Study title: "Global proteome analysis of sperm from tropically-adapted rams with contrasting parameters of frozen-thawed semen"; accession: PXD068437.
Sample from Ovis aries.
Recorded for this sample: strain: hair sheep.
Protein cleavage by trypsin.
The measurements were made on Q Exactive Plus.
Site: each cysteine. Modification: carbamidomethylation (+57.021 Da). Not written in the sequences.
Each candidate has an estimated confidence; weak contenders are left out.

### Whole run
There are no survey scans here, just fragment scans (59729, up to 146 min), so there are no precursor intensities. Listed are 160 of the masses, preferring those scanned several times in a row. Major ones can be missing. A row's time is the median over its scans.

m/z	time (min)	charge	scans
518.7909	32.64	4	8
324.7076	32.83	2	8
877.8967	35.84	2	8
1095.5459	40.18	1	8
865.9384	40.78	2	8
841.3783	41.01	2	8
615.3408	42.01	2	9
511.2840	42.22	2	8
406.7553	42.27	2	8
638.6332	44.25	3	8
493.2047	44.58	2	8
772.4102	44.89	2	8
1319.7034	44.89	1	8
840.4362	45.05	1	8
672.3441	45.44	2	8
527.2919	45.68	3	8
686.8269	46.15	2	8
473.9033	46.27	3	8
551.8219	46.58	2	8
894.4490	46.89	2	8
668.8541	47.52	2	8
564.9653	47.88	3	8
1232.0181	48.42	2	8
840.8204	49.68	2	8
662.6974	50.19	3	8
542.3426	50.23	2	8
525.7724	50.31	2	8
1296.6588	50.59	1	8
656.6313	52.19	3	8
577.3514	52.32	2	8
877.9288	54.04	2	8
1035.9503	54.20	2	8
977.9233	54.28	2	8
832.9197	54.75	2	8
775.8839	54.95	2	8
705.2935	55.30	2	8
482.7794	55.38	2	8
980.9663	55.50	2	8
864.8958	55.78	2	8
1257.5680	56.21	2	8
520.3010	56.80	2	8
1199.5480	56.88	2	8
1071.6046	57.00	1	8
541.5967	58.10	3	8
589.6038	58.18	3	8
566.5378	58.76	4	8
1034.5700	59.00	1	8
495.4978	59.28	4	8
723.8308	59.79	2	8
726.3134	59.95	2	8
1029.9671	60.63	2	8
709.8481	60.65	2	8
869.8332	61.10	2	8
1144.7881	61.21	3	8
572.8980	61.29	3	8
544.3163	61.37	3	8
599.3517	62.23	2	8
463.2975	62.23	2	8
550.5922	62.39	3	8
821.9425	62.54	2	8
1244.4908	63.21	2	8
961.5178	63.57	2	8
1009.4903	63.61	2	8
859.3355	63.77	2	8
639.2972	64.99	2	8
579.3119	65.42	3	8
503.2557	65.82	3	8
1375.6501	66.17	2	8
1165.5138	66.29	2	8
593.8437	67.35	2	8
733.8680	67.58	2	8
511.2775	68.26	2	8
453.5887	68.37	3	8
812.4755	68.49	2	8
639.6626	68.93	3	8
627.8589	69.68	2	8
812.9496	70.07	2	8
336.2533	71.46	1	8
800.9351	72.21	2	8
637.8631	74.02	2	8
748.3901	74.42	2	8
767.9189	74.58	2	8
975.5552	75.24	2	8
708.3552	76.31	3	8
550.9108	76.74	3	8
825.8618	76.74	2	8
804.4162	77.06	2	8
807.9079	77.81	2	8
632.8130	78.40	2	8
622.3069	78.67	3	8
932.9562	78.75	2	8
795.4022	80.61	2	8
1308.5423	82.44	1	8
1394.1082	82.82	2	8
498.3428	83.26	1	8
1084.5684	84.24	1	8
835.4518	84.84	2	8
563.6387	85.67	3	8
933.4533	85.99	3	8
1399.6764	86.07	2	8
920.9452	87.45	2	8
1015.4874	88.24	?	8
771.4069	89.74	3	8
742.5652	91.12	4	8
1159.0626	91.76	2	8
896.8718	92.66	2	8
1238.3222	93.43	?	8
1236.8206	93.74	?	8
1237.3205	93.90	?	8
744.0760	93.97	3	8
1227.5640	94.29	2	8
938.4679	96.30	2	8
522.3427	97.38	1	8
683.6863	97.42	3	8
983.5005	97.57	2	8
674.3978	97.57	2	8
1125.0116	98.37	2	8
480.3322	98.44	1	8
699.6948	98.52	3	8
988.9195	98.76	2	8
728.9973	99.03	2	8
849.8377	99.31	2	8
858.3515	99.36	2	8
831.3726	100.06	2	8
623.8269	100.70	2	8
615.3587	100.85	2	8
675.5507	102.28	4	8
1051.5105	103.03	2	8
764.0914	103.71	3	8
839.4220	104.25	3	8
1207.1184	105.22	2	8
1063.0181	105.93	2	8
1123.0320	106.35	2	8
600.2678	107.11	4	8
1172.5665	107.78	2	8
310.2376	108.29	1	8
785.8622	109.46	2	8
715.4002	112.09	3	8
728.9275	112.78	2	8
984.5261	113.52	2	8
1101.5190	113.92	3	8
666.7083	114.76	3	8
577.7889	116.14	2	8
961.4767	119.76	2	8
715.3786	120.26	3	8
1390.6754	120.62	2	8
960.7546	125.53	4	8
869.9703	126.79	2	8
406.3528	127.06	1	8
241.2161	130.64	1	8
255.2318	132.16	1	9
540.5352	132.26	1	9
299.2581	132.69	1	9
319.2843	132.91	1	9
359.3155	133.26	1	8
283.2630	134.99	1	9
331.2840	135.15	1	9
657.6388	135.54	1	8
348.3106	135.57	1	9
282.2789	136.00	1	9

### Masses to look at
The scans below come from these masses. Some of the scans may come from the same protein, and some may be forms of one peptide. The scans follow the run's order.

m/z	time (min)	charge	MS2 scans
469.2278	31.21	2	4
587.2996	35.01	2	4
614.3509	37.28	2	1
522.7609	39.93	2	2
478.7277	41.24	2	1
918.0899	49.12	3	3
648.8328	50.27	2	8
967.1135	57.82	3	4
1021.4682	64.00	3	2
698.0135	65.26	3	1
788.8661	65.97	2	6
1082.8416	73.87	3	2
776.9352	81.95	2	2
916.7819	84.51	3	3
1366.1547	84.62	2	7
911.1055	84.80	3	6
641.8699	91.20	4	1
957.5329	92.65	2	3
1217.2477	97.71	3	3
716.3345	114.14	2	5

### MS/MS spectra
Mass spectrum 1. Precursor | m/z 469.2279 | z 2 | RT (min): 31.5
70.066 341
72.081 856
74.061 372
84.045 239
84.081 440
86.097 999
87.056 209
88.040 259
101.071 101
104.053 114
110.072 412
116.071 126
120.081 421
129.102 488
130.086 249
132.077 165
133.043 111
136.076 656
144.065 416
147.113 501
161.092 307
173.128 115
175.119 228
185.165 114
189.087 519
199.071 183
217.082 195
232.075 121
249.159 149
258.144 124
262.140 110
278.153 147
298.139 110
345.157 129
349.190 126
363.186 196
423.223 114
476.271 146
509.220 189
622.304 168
Suggested sequence: DTVICAMK
Estimated probability: 99%
Matched peaks:
72.081 → immonium V
74.061 → immonium T
84.081 → immonium K-NH3
86.097 → immonium L/I
88.040 → a1
104.053 → immonium M
129.102 → y1-H2O
130.086 → y1-NH3
133.043 → immonium C(cam)
147.113 → y1
189.087 → a2
199.071 → b2-H2O
217.082 → b2
232.075 → int CA
278.153 → y2
298.139 → b3-H2O
345.157 → int ICA
349.190 → y3
509.220 → y4
622.304 → y5

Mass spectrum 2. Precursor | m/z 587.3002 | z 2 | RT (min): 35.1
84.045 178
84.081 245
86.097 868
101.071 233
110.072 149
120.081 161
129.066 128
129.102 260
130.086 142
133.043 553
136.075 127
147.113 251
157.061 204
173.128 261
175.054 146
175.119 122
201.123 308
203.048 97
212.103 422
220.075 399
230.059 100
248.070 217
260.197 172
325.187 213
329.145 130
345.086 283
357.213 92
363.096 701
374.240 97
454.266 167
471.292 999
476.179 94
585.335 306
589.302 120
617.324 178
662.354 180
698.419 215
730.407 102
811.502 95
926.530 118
Suggested sequence: CSDLLNPNLK
Estimated probability: 99%
Matched peaks:
84.081 → immonium K-NH3
86.097 → immonium L/I
129.102 → y1-H2O
130.086 → y1-NH3
133.043 → a1
147.113 → y1
212.103 → int NP
220.075 → a2
230.059 → b2-H2O
248.070 → b2
260.197 → y2
325.187 → int LNP
345.086 → b3-H2O
357.213 → y3-NH3
363.096 → b3
374.240 → y3
454.266 → y4-NH3
471.292 → y4
476.179 → b4
585.335 → y5
698.419 → y6
811.502 → y7
926.530 → y8

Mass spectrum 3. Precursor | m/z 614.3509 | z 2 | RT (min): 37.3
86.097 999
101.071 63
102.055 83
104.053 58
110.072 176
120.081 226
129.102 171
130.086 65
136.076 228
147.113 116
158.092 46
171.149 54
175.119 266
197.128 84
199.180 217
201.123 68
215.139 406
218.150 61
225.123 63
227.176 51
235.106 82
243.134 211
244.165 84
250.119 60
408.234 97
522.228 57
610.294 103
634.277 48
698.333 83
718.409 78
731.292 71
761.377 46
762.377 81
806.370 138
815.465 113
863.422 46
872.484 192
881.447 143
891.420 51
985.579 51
Suggested sequence: ELLGPSNSLVAK
Estimated probability: 99%
Matched peaks:
86.097 → immonium L/I
102.055 → a1
129.102 → y1-H2O
130.086 → y1-NH3
147.113 → y1
199.180 → int LL-CO
201.123 → y2-NH3
215.139 → a2
218.150 → y2
225.123 → b2-H2O
227.176 → int LL
243.134 → b2
408.234 → y8 2+
718.409 → y7
815.465 → y8
872.484 → y9

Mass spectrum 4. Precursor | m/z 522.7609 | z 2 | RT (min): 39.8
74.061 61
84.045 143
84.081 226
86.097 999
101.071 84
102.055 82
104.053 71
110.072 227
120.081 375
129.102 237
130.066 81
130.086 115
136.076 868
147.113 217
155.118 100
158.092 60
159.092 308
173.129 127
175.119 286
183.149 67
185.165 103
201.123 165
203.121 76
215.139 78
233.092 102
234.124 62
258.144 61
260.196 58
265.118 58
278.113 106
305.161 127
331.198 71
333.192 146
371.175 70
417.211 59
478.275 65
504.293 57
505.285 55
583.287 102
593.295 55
Suggested sequence: YNAISYWK
Estimated probability: 99%
Matched peaks:
84.081 → immonium K-NH3
86.097 → immonium L/I
129.102 → y1-H2O
130.086 → y1-NH3
136.076 → immonium Y
147.113 → y1
159.092 → immonium W
173.129 → int IS-CO
201.123 → int IS
278.113 → b2
333.192 → y2
583.287 → y4

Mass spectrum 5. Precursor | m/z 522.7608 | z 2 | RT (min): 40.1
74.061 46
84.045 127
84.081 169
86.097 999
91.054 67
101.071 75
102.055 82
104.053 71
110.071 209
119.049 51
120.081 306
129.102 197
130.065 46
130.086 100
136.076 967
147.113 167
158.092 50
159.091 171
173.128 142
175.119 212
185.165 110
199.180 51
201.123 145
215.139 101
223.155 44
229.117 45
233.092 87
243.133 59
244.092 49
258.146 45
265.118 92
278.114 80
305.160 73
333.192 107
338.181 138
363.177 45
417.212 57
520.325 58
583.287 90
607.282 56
The same precursor as scan 4 and at about the same time. Shared peaks include scan 4's b2, y1, y2 and y4.
Suggested sequence: YNAISYWK
Estimated probability: 98%
Matched peaks:
84.081 → immonium K-NH3
86.097 → immonium L/I
129.102 → y1-H2O
130.086 → y1-NH3
136.076 → immonium Y
147.113 → y1
159.091 → immonium W
173.128 → int IS-CO
201.123 → int IS
278.114 → b2
333.192 → y2
583.287 → y4

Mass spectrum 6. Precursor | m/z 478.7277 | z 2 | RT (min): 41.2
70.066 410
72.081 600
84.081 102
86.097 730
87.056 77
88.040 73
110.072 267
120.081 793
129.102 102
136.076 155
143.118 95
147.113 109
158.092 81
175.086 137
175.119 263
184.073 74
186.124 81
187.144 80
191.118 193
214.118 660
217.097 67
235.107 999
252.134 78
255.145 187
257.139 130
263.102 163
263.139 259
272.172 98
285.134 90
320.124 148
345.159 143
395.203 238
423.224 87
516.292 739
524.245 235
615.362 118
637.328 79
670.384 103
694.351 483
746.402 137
Suggested sequence: DFGLEGYR
Estimated probability: 99%
Matched peaks:
86.097 → immonium L/I
88.040 → a1
120.081 → immonium F
136.076 → immonium Y
158.092 → y1-NH3
175.119 → y1
235.107 → a2
263.102 → b2
320.124 → b3
395.203 → y3
524.245 → y4
637.328 → y5
694.351 → y6

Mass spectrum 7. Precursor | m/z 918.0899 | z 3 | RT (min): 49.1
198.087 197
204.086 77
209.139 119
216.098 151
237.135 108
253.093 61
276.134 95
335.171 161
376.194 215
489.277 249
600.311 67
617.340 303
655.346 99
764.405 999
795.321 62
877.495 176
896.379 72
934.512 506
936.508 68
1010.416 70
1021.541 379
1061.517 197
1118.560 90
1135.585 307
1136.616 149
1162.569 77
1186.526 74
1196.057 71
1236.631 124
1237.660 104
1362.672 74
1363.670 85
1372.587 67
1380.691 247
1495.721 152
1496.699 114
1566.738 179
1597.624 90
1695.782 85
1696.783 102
Suggested sequence: ASGFNTGAVDHEADGSTNSGIFQINSR
Estimated probability: 99%
Matched peaks:
198.087 → b3-H2O
216.098 → b3
253.093 → int DH
276.134 → int FQ
376.194 → y3
489.277 → y4
600.311 → y5-NH3
617.340 → y5
764.405 → y6
877.495 → y7
934.512 → y8
1021.541 → y9
1118.560 → y10-NH3
1135.585 → y10
1186.526 → b12
1236.631 → y11
1362.672 → y13-H2O
1363.670 → y13-NH3
1372.587 → b14
1380.691 → y13
1495.721 → y14
1566.738 → y15
1695.782 → y16
1696.783 → y16 isotope

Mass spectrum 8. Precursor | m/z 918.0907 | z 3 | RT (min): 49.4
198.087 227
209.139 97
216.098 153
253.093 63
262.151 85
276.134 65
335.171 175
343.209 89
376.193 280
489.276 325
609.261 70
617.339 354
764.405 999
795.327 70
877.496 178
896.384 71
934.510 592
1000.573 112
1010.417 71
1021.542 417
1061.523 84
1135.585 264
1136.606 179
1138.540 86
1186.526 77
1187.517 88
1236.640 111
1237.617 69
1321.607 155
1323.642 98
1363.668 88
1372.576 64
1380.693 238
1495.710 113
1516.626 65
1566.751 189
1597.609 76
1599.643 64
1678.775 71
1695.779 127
Same precursor as scan 7 and at about the same time. Shared peaks include scan 7's y8, y9, y10, y11, y13, y14, y15 and y16.
Suggested sequence: ASGFNTGAVDHEADGSTNSGIFQINSR
Estimated probability: 99%
Matched peaks:
198.087 → b3-H2O
216.098 → b3
253.093 → int DH
262.151 → y2
276.134 → int FQ
376.193 → y3
489.276 → y4
617.339 → y5
764.405 → y6
877.496 → y7
934.510 → y8
1021.542 → y9
1135.585 → y10
1138.540 → y22 2+
1186.526 → b12
1236.640 → y11
1363.668 → y13-NH3
1372.576 → b14
1380.693 → y13
1495.710 → y14
1516.626 → b16
1566.751 → y15
1599.643 → b17-H2O
1678.775 → y16-NH3
1695.779 → y16

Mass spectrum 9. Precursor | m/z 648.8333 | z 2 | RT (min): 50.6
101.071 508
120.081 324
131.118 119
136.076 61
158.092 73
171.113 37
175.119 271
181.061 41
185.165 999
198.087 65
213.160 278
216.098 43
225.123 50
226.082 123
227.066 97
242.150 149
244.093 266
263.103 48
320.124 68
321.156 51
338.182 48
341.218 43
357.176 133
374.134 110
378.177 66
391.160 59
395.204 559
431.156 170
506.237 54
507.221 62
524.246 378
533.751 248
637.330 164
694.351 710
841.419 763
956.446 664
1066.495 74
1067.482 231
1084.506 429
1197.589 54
Against scan 6, this peptide measures about 340.21 Da heavier. Shared peaks include that scan's y1, y3, y4, y5 and y6.
Suggested sequence: VLQDFGLEGYR
Estimated probability: 99%
Matched peaks:
101.071 → immonium Q
120.081 → immonium F
136.076 → immonium Y
158.092 → y1-NH3
171.113 → int GL
175.119 → y1
185.165 → a2
213.160 → b2
216.098 → int QD-CO
242.150 → int LQ
244.093 → int QD
263.103 → int DF
320.124 → int DFG
321.156 → y2-NH3
338.182 → y2
341.218 → b3
357.176 → int LQD
378.177 → y3-NH3
391.160 → int QDF
395.204 → y3
506.237 → y4-H2O
507.221 → y4-NH3
524.246 → y4
533.751 → y9-H2O 2+
637.330 → y5
694.351 → y6
841.419 → y7
956.446 → y8
1066.495 → y9-H2O
1067.482 → y9-NH3
1084.506 → y9
1197.589 → y10

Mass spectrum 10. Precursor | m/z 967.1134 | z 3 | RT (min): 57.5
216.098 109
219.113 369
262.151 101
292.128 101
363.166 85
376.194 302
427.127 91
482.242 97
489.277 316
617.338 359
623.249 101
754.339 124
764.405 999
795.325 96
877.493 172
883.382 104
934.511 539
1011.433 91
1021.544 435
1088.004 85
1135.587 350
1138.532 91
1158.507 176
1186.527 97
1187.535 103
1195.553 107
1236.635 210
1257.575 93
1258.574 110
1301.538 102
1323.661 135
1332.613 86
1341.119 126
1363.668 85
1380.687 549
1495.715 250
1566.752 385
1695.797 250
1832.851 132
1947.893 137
Compared with scan 8, this peptide measures about 147.07 Da heavier. The peaks in common include that scan's y9, y10, y11, y13, y14, y15, y16 and y22 2+. Shifted by that mass: scan 8's b3 to 363.166 (b4 here).
Suggested sequence: FASGFNTGAVDHEADGSTNSGIFQINSR
Estimated probability: 99%
Matched peaks:
216.098 → int NT
219.113 → b2
262.151 → y2
292.128 → int SGF
363.166 → b4
376.194 → y3
489.277 → y4
617.338 → y5
764.405 → y6
877.493 → y7
934.511 → y8
1021.544 → y9
1088.004 → y21 2+
1135.587 → y10
1138.532 → y22 2+
1186.527 → b12-H2O
1187.535 → b12-H2O isotope
1195.553 → y23 2+
1236.635 → y11
1323.661 → y12
1341.119 → y26 2+
1363.668 → y13-NH3
1380.687 → y13
1495.715 → y14
1566.752 → y15
1695.797 → y16
1832.851 → y17
1947.893 → y18

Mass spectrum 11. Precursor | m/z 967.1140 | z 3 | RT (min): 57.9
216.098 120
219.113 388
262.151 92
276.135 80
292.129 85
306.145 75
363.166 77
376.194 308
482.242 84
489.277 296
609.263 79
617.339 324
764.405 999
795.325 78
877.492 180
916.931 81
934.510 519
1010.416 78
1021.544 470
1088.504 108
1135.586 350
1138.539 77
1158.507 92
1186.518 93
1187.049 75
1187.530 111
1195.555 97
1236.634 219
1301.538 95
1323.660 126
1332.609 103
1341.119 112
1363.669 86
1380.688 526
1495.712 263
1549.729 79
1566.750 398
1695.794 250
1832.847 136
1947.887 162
The same precursor as scan 10 and at about the same time. Shared peaks include that scan's y14, y15, y16, y17, y18, y22 2+, y23 2+ and y26 2+.
Suggested sequence: FASGFNTGAVDHEADGSTNSGIFQINSR
Estimated probability: 99%
Matched peaks:
216.098 → int NT
219.113 → b2
262.151 → y2
276.135 → int FQ
292.129 → int SGF
306.145 → b3
363.166 → b4
376.194 → y3
489.277 → y4
617.339 → y5
764.405 → y6
877.492 → y7
916.931 → y17 2+
934.510 → y8
1021.544 → y9
1135.586 → y10
1138.539 → y22 2+
1186.518 → b12-H2O
1187.049 → y23-NH3 2+
1187.530 → b12-H2O isotope
1195.555 → y23 2+
1236.634 → y11
1323.660 → y12
1332.609 → y26-NH3 2+
1341.119 → y26 2+
1363.669 → y13-NH3
1380.688 → y13
1495.712 → y14
1549.729 → y15-NH3
1566.750 → y15
1695.794 → y16
1832.847 → y17
1947.887 → y18

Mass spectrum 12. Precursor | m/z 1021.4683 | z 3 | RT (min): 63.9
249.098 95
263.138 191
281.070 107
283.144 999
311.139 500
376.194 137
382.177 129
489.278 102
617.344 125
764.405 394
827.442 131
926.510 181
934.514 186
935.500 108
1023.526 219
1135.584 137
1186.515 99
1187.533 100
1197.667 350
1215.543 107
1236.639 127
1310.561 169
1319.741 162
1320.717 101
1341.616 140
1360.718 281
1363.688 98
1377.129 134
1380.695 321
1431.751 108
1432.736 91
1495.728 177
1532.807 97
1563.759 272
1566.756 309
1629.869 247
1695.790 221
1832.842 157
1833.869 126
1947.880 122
Compared with scan 11, the neutral mass is about 163.06 Da heavier. Recurring here: that scan's y10, y11, y13, y14, y15, y16, y17 and y18. Moved by the same mass: scan 11's b2 to 382.177 (b3 here).
Suggested sequence: YFASGFNTGAVDHEADGSTNSGIFQINSR
Estimated probability: 99%
Matched peaks:
283.144 → a2
311.139 → b2
376.194 → y3
382.177 → b3
489.278 → y4
617.344 → y5
764.405 → y6
934.514 → y8
1135.584 → y10
1236.639 → y11
1380.695 → y13
1495.728 → y14
1566.756 → y15
1695.790 → y16
1832.842 → y17
1947.880 → y18

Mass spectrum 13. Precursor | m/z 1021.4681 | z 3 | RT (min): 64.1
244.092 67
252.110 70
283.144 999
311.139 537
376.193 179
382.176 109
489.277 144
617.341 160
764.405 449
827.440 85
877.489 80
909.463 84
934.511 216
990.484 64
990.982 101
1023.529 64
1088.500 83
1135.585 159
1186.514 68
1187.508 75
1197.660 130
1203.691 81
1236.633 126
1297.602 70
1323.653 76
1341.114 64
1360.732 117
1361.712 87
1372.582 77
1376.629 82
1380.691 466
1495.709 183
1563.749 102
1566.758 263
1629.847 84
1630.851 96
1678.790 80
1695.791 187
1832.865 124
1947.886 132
The same precursor as scan 12 and at about the same time. Recurring here: scan 12's y10, y11, y13, y14, y15, y16, y17 and y18.
Suggested sequence: YFASGFNTGAVDHEADGSTNSGIFQINSR
Estimated probability: 99%
Matched peaks:
244.092 → int ADG
283.144 → a2
311.139 → b2
376.193 → y3
382.176 → b3
489.277 → y4
617.341 → y5
764.405 → y6
877.489 → y7
934.511 → y8
1135.585 → y10
1236.633 → y11
1297.602 → y25 2+
1323.653 → y12
1341.114 → y26 2+
1376.629 → y27 2+
1380.691 → y13
1495.709 → y14
1566.758 → y15
1695.791 → y16
1832.865 → y17
1947.886 → y18

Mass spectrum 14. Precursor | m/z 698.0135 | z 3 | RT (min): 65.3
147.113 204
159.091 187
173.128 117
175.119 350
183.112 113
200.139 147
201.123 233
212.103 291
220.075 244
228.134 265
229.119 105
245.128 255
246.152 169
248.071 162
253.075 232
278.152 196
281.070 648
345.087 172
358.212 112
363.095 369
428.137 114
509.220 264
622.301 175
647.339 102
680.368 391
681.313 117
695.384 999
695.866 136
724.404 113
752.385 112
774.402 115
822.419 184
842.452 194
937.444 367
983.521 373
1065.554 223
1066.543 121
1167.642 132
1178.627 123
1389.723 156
Compared with scan 2, this peptide measures about 918.43 Da heavier. Recurring here: scan 2's b2, b3 and y1. Shifted by that mass: scan 2's y2 to 1178.627 (y10 here), y4 to 1389.723 (y12 here).
Suggested sequence: CSDLLNPNLKDTVICAMK
Estimated probability: 99%
Matched peaks:
147.113 → y1
220.075 → a2
248.071 → b2
278.152 → y2
345.087 → b3-H2O
363.095 → b3
509.220 → y4
622.301 → y5
752.385 → y13 2+
822.419 → y7
937.444 → y8
1065.554 → y9
1178.627 → y10
1389.723 → y12

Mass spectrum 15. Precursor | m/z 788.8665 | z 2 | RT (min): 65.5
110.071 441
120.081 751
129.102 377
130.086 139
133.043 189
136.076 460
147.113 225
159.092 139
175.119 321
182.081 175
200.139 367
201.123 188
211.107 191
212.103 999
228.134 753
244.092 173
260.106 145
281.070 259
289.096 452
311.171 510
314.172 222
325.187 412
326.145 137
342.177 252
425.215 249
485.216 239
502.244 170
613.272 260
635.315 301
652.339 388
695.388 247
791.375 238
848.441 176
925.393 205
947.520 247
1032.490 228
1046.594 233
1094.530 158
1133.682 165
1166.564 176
Suggested sequence: NLNPNVPNLCQMY
Estimated probability: 70%
Matched peaks:
133.043 → immonium C(cam)
136.076 → immonium Y
182.081 → y1
200.139 → a2
211.107 → b2-NH3
228.134 → b2
311.171 → int PNV
325.187 → int LNP
326.145 → int NPN
342.177 → b3
425.215 → int NPNV
485.216 → int PNLC
613.272 → int PNLCQ
635.315 → b6-NH3
652.339 → b6
925.393 → y7

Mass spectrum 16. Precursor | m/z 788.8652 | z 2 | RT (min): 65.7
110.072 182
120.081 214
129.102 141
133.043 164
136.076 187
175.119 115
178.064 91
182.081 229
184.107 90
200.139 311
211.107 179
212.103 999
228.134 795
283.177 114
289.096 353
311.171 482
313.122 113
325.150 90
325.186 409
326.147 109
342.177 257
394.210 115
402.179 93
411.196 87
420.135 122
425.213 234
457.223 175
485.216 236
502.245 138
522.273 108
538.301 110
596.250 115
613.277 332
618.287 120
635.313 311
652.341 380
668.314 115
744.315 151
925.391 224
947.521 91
Suggested sequence: NLNPNVPNLCQMY
Estimated probability: 85%
Matched peaks:
133.043 → immonium C(cam)
136.076 → immonium Y
182.081 → y1
200.139 → a2
211.107 → b2-NH3
228.134 → b2
311.171 → int PNV
313.122 → y2
325.150 → b3-NH3
325.186 → int LNP
326.147 → int NPN
342.177 → b3
402.179 → int LCQ
420.135 → int CQM
425.213 → int NPNV
485.216 → int PNLC
613.277 → int PNLCQ
635.313 → b6-NH3
652.341 → b6
744.315 → int PNLCQM
925.391 → y7

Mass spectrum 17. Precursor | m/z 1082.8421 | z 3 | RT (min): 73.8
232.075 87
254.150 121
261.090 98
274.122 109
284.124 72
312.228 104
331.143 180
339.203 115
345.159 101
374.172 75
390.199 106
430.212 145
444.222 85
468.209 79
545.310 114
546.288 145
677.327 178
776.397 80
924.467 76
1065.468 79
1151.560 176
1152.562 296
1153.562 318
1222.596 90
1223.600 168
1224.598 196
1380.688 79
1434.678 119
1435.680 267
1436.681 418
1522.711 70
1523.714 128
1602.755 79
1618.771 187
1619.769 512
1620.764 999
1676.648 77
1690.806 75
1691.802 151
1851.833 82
Suggested sequence: LAYFASGFNTGAVDHEADGSTNSGIFQINSR
Estimated probability: 35%
Matched peaks:
1380.688 → y13
1522.711 → y29-H2O 2+

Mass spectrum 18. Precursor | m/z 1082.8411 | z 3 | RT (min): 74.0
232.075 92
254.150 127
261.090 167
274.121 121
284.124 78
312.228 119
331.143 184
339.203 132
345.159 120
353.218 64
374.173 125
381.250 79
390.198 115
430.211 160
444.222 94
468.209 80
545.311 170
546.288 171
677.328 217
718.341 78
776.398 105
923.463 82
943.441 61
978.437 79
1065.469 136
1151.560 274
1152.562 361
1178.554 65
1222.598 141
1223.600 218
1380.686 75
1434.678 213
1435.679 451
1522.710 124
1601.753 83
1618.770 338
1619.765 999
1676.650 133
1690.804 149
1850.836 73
Suggested sequence: LAYFASGFNTGAVDHEADGSTNSGIFQINSR
Estimated probability: 35%
Matched peaks:
1380.686 → y13
1522.710 → y29-H2O 2+

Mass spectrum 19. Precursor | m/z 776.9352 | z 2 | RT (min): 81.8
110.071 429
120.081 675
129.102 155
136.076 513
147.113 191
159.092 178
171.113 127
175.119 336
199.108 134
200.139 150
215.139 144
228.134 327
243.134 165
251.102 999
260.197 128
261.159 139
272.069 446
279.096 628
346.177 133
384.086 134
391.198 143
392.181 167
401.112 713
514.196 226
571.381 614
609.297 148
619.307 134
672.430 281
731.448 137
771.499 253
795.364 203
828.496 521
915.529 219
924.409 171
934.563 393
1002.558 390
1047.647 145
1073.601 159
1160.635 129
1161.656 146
Suggested sequence: DYLNLYVTPTLLK
Estimated probability: 99%
Matched peaks:
129.102 → y1-H2O
136.076 → immonium Y
147.113 → y1
251.102 → a2
260.197 → y2
279.096 → b2
391.198 → int YLN
392.181 → b3
571.381 → y5
619.307 → b5
672.430 → y6
771.499 → y7
934.563 → y8
1047.647 → y9

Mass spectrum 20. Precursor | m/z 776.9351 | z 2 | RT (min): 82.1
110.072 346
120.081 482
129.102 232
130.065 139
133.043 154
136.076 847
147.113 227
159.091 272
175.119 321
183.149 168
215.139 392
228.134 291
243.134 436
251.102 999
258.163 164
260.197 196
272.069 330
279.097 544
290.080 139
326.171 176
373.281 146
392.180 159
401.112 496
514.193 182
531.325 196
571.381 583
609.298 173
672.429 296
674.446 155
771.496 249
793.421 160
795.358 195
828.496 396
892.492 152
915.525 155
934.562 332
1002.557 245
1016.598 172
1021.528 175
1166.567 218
Same precursor as scan 19 and at about the same time. Recurring here: that scan's b2, b3, y1, y2, y5, y6, y7 and y8.
Suggested sequence: DYLNLYVTPTLLK
Estimated probability: 99%
Matched peaks:
129.102 → y1-H2O
136.076 → immonium Y
147.113 → y1
251.102 → a2
260.197 → y2
279.097 → b2
373.281 → y3
392.180 → b3
571.381 → y5
672.429 → y6
771.496 → y7
934.562 → y8

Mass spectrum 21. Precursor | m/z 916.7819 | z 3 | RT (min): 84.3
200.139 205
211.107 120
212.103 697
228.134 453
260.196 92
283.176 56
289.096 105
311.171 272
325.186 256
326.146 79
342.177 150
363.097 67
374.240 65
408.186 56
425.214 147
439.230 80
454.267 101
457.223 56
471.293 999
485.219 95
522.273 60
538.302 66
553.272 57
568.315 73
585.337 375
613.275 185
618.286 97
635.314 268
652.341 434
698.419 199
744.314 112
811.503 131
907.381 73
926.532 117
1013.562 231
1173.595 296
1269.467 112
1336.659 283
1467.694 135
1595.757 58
Suggested sequence: NLNPNVP(ox)NLCQMYCSDLLNPNLK with an M+1 precursor
Estimated probability: 60%
Other possibilities: NLNPNVPNLCQM(ox)YCSDLLNPNLK with an M+1 precursor (25%)
Positional isomers that this scan does not fully resolve.
Matched peaks (top candidate):
200.139 → a2
211.107 → b2-NH3
212.103 → int NP
228.134 → b2
260.196 → y2
289.096 → int CQ
311.171 → int PNV
325.186 → int LNP
326.146 → int NPN
342.177 → b3
363.097 → int CSD
374.240 → y3
425.214 → int NPNV
439.230 → b4
454.267 → y4-NH3
471.293 → y4
553.272 → b5
585.337 → y5
635.314 → b6-NH3
652.341 → b6
698.419 → y6
811.503 → y7
926.532 → y8
1013.562 → y9
1173.595 → y10
1336.659 → y11
1467.694 → y12
1595.757 → y13

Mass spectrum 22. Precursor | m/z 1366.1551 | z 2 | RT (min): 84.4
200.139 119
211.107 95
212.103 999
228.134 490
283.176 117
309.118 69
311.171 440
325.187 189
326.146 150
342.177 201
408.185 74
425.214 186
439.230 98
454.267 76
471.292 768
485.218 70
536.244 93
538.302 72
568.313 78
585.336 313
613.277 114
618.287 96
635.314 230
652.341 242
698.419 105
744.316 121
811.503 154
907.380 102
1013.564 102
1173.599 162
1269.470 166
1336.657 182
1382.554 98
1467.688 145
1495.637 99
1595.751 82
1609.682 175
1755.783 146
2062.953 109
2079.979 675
Relative to scan 16, this peptide measures about 1154.58 Da heavier. Shared peaks include that scan's b2, b3 and b6. Moved by the same mass: that scan's y1 to 1336.657 (y11 here), y2 to 1467.688 (y12 here), y7 to 2079.979 (y17 here).
Suggested sequence: NLNPNVPNLCQMYCSDLLNPNLK
Estimated probability: 99%
Matched peaks:
200.139 → a2
211.107 → b2-NH3
212.103 → int NP
228.134 → b2
311.171 → int PNV
325.187 → int LNP
326.146 → int NPN
342.177 → b3
425.214 → int NPNV
439.230 → b4
454.267 → y4-NH3
471.292 → y4
485.218 → int PNLC
536.244 → b5-NH3
568.313 → y5-NH3
585.336 → y5
613.277 → int PNLCQ
635.314 → b6-NH3
652.341 → b6
698.419 → y6
744.316 → int PNLCQM
811.503 → y7
1013.564 → y9
1173.599 → y10
1336.657 → y11
1467.688 → y12
1595.751 → y13
1755.783 → y14
2062.953 → y17-NH3
2079.979 → y17

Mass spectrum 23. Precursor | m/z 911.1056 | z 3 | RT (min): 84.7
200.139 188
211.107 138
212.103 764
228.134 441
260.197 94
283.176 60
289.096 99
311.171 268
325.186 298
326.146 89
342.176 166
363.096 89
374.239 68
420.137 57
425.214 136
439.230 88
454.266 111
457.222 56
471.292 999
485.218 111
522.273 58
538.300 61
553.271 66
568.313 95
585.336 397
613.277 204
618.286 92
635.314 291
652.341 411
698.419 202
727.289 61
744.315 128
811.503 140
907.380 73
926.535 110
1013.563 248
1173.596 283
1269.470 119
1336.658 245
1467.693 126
Same neutral mass as scan 22, at another charge and at about the same time. Recurring here: scan 22's y4, y5, y6, y7, y9, y10, y11 and y12.
Suggested sequence: NLNPNVPNLCQMYCSDLLNPNLK
Estimated probability: 99%
Matched peaks:
200.139 → a2
211.107 → b2-NH3
212.103 → int NP
228.134 → b2
260.197 → y2
289.096 → int CQ
311.171 → int PNV
325.186 → int LNP
326.146 → int NPN
342.176 → b3
363.096 → int CSD
374.239 → y3
420.137 → int CQM
425.214 → int NPNV
439.230 → b4
454.266 → y4-NH3
471.292 → y4
485.218 → int PNLC
553.271 → b5
568.313 → y5-NH3
585.336 → y5
613.277 → int PNLCQ
635.314 → b6-NH3
652.341 → b6
698.419 → y6
744.315 → int PNLCQM
811.503 → y7
926.535 → y8
1013.563 → y9
1173.596 → y10
1336.658 → y11
1467.693 → y12

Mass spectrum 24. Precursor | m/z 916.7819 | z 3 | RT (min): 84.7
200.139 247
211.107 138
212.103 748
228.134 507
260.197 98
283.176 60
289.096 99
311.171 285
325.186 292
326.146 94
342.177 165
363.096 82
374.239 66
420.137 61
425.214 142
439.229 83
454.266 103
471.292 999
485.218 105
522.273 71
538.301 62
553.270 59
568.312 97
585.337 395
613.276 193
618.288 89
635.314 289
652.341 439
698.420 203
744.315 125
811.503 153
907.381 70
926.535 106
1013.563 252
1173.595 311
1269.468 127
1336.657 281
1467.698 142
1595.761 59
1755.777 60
Suggested sequence: NLNPNVP(ox)NLCQMYCSDLLNPNLK with an M+1 precursor
Estimated probability: 75%
Other possibilities: NLNPNVPNLCQM(ox)YCSDLLNPNLK with an M+1 precursor (10%)
Positional isomers that this scan does not fully resolve.
Matched peaks (top candidate):
200.139 → a2
211.107 → b2-NH3
212.103 → int NP
228.134 → b2
260.197 → y2
289.096 → int CQ
311.171 → int PNV
325.186 → int LNP
326.146 → int NPN
342.177 → b3
363.096 → int CSD
374.239 → y3
420.137 → int CQM
425.214 → int NPNV
439.229 → b4
454.266 → y4-NH3
471.292 → y4
553.270 → b5
568.312 → y5-NH3
585.337 → y5
635.314 → b6-NH3
652.341 → b6
698.420 → y6
811.503 → y7
926.535 → y8
1013.563 → y9
1173.595 → y10
1336.657 → y11
1467.698 → y12
1595.761 → y13
1755.777 → y14

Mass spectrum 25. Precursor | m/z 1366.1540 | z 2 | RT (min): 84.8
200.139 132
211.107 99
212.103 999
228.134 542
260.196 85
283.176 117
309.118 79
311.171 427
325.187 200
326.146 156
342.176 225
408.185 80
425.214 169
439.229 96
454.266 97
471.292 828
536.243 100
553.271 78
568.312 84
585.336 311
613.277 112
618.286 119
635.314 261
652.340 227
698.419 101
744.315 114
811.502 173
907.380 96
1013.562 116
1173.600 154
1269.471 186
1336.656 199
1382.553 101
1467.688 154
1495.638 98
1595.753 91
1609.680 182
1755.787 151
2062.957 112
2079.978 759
Same neutral mass as scan 23, in a different charge state and at about the same time. The peaks in common include scan 23's y4, y5, y6, y7, y9, y10, y11 and y12.
Suggested sequence: NLNPNVPNLCQMYCSDLLNPNLK
Estimated probability: 99%
Matched peaks:
200.139 → a2
211.107 → b2-NH3
212.103 → int NP
228.134 → b2
260.196 → y2
311.171 → int PNV
325.187 → int LNP
326.146 → int NPN
342.176 → b3
425.214 → int NPNV
439.229 → b4
454.266 → y4-NH3
471.292 → y4
536.243 → b5-NH3
553.271 → b5
568.312 → y5-NH3
585.336 → y5
613.277 → int PNLCQ
635.314 → b6-NH3
652.340 → b6
698.419 → y6
744.315 → int PNLCQM
811.502 → y7
1013.562 → y9
1173.600 → y10
1336.656 → y11
1467.688 → y12
1595.753 → y13
1755.787 → y14
2079.978 → y17

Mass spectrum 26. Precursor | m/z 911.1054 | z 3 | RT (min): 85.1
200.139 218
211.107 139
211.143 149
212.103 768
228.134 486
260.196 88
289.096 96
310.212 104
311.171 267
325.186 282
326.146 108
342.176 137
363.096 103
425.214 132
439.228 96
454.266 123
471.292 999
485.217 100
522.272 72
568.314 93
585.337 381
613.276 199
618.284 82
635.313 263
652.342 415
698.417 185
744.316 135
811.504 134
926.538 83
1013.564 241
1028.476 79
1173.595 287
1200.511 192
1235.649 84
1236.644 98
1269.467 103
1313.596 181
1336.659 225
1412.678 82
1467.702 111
Same precursor as scan 23 and at about the same time. Recurring here: scan 23's y5, y6, y7, y8, y9, y10, y11 and y12.
Suggested sequence: NLNPNVPNLCQMYCSDLLNPNLK
Estimated probability: 99%
Matched peaks:
200.139 → a2
211.107 → b2-NH3
212.103 → int NP
228.134 → b2
260.196 → y2
289.096 → int CQ
311.171 → int PNV
325.186 → int LNP
326.146 → int NPN
342.176 → b3
363.096 → int CSD
425.214 → int NPNV
439.228 → b4
454.266 → y4-NH3
471.292 → y4
485.217 → int PNLC
568.314 → y5-NH3
585.337 → y5
613.276 → int PNLCQ
635.313 → b6-NH3
652.342 → b6
698.417 → y6
744.316 → int PNLCQM
811.504 → y7
926.538 → y8
1013.564 → y9
1173.595 → y10
1336.659 → y11
1467.702 → y12

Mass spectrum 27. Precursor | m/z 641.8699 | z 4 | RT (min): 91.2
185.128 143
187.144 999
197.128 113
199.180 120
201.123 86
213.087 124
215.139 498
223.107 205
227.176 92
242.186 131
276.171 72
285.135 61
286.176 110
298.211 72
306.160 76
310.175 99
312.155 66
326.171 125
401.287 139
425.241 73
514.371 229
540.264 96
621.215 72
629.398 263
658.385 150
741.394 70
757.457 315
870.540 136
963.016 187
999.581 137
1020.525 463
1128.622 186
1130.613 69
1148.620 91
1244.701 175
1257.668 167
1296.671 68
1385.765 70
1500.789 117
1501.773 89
Suggested sequence: TLAIIKPDIVDKEEEIQDIILR
Estimated probability: 99%
Matched peaks:
185.128 → int LA
187.144 → a2
197.128 → b2-H2O
199.180 → int II-CO
213.087 → int PD
215.139 → b2
227.176 → int II
242.186 → int IK
286.176 → b3
298.211 → int LAI
326.171 → int PDI
401.287 → y3
425.241 → int PDIV
514.371 → y4
540.264 → int PDIVD
629.398 → y5
757.457 → y6
870.540 → y7
963.016 → y16 2+
999.581 → y8
1128.622 → y9
1130.613 → b20-NH3 2+
1257.668 → y10
1385.765 → y11
1500.789 → y12

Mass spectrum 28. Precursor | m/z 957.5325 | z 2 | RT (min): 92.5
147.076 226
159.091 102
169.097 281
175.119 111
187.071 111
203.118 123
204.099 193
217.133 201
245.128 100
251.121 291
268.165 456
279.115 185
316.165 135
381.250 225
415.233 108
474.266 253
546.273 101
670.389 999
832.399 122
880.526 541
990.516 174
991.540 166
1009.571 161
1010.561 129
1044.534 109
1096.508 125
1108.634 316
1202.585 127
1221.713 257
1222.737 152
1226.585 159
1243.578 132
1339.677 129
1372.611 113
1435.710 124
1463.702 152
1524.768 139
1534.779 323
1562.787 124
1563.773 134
Suggested sequence: FMFPAVIVEPIPVGQAAK
Estimated probability: 90%
Matched peaks:
251.121 → a2
268.165 → int PAV
279.115 → b2
316.165 → int FPA
381.250 → int PAVI
415.233 → int FPAV
474.266 → y5
670.389 → y7
880.526 → y9
1009.571 → y10
1108.634 → y11
1221.713 → y12

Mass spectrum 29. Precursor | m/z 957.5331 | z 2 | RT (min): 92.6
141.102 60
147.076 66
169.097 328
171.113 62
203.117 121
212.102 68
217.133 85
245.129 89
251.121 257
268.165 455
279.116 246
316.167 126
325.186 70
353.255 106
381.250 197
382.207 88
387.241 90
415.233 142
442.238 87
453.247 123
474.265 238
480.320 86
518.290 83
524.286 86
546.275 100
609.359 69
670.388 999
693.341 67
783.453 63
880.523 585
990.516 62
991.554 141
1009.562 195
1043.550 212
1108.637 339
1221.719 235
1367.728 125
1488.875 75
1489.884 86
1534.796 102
Same precursor as scan 28 and at about the same time. The peaks in common include that scan's b2, y5, y7, y9, y10, y11 and y12.
Suggested sequence: FMFPAVIVEPIPVGQAAK
Estimated probability: 90%
Matched peaks:
141.102 → int PA-CO
169.097 → int PA
171.113 → int AV
217.133 → int FP-CO
245.129 → int FP
251.121 → a2
268.165 → int PAV
279.116 → b2
316.167 → int FPA
381.250 → int PAVI
382.207 → int PVGQ
415.233 → int FPAV
453.247 → int PVGQA
474.265 → y5
480.320 → int PAVIV
524.286 → int PVGQAA
609.359 → int PAVIVE
670.388 → y7
693.341 → b6
880.523 → y9
991.554 → y10-H2O
1009.562 → y10
1108.637 → y11
1221.719 → y12
1488.875 → y15
1489.884 → y15 isotope

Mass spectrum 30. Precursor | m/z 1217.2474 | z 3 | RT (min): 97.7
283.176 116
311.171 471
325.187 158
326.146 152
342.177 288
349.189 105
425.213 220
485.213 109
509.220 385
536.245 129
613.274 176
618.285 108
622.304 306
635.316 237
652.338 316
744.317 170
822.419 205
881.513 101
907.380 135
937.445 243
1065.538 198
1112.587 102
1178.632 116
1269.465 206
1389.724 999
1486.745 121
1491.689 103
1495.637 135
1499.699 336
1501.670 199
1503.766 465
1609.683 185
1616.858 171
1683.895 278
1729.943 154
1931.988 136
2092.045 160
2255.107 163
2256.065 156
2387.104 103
Against scan 22, this peptide measures about 918.42 Da heavier. The peaks in common include that scan's b3 and b6. Moved by the same mass: that scan's y4 to 1389.724 (y12 here), y5 to 1503.766 (y13 here), y6 to 1616.858 (y14 here), y7 to 1729.943 (y15 here), y9 to 1931.988 (y17 here).
Suggested sequence: NLNPNVPNLCQMYCSDLLNPNLKDTVICAMK
Estimated probability: 99%
Matched peaks:
311.171 → int PNV
325.187 → int LNP
326.146 → int NPN
342.177 → b3
349.189 → y3
425.213 → int NPNV
485.213 → int PNLC
509.220 → y4
536.245 → b5-NH3
613.274 → int PNLCQ
622.304 → y5
635.316 → b6-NH3
652.338 → b6
744.317 → int PNLCQM
822.419 → y7
937.445 → y8
1065.538 → y9
1178.632 → y10
1389.724 → y12
1486.745 → y13-NH3
1499.699 → y25 2+
1503.766 → y13
1616.858 → y14
1729.943 → y15
1931.988 → y17
2092.045 → y18
2255.107 → y19

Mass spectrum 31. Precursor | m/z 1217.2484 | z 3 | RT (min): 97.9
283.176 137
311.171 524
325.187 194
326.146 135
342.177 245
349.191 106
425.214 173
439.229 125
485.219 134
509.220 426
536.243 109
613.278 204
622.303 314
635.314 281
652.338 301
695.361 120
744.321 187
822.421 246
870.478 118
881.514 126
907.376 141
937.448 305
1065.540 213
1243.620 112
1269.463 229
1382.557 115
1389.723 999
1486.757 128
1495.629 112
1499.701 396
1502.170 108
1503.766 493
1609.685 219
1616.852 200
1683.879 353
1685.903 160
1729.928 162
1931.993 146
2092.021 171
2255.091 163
The same precursor as scan 30 and at about the same time. Recurring here: that scan's y12, y13, y14, y15, y17, y18, y19 and y25 2+.
Suggested sequence: NLNPNVPNLCQMYCSDLLNPNLKDTVICAMK
Estimated probability: 99%
Matched peaks:
311.171 → int PNV
325.187 → int LNP
326.146 → int NPN
342.177 → b3
349.191 → y3
425.214 → int NPNV
439.229 → b4
485.219 → int PNLC
509.220 → y4
536.243 → b5-NH3
613.278 → int PNLCQ
622.303 → y5
635.314 → b6-NH3
652.338 → b6
695.361 → y12 2+
744.321 → int PNLCQM
822.421 → y7
937.448 → y8
1065.540 → y9
1389.723 → y12
1499.701 → y25 2+
1503.766 → y13
1616.852 → y14
1729.928 → y15
1931.993 → y17
2092.021 → y18
2255.091 → y19

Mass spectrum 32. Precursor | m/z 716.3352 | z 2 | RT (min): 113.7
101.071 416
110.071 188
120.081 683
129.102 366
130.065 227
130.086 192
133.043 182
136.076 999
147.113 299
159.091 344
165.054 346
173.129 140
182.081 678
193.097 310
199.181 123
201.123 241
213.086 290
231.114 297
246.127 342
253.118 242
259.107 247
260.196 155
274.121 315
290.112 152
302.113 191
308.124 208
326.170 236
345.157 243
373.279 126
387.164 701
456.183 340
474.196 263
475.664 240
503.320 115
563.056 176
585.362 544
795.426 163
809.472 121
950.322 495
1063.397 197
Suggested sequence: GYSLADWICLAY
Estimated probability: 55%
Matched peaks:
133.043 → immonium C(cam)
136.076 → immonium Y
159.091 → immonium W
182.081 → y1
193.097 → a2
253.118 → y2
290.112 → b3-H2O
308.124 → b3
345.157 → int CLA

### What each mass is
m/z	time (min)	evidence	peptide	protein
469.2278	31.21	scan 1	DTVICAMK	SPACA3
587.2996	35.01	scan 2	CSDLLNPNLK	SPACA3
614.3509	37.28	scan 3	ELLGPSNSLVAK	NME5
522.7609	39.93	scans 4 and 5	YNAISYWK	NME5
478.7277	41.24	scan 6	DFGLEGYR	SPACA3
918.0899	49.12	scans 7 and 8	ASGFNTGAVDHEADGSTNSGIFQINSR	SPACA3
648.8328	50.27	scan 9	VLQDFGLEGYR	SPACA3
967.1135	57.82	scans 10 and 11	FASGFNTGAVDHEADGSTNSGIFQINSR	SPACA3
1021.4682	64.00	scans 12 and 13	YFASGFNTGAVDHEADGSTNSGIFQINSR	SPACA3
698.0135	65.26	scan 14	CSDLLNPNLKDTVICAMK	SPACA3
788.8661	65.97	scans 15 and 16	NLNPNVPNLCQMY	SPACA3
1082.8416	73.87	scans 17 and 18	LAYFASGFNTGAVDHEADGSTNSGIFQINSR (only a guess)	SPACA3, if the peptide is right
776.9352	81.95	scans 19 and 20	DYLNLYVTPTLLK	NME5
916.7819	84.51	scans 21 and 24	NLNPNVP(ox)NLCQMYCSDLLNPNLK with an M+1 precursor (site uncertain)	SPACA3
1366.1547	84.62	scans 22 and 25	NLNPNVPNLCQMYCSDLLNPNLK	SPACA3
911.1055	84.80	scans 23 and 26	NLNPNVPNLCQMYCSDLLNPNLK	SPACA3
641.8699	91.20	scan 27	TLAIIKPDIVDKEEEIQDIILR	NME5
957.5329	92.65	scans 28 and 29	FMFPAVIVEPIPVGQAAK	NME5
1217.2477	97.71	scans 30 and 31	NLNPNVPNLCQMYCSDLLNPNLKDTVICAMK	SPACA3
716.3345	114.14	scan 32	GYSLADWICLAY (uncertain)	SPACA3, if the peptide is right

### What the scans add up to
- Scans 1, 2, 6, 7, 8, 9, 10, 11, 12, 13, 14, 16, 21, 22, 23, 24, 25, 26, 30 and 31: 11 peptides of Sperm acrosome associated 3 (SPACA3, A0AC11C1N0). These scans cover residues 46-56, 68-96 and 101-131 of its 163 residues. Scans 15, 17, 18 and 32 may belong here too.
- Scans 3, 4, 5, 19, 20, 27, 28 and 29: 5 peptides of NME/NM23 family member 5 (NME5, A0AC11BLU3). These scans cover residues 15-36, 87-106 and 141-171 of its 209 residues.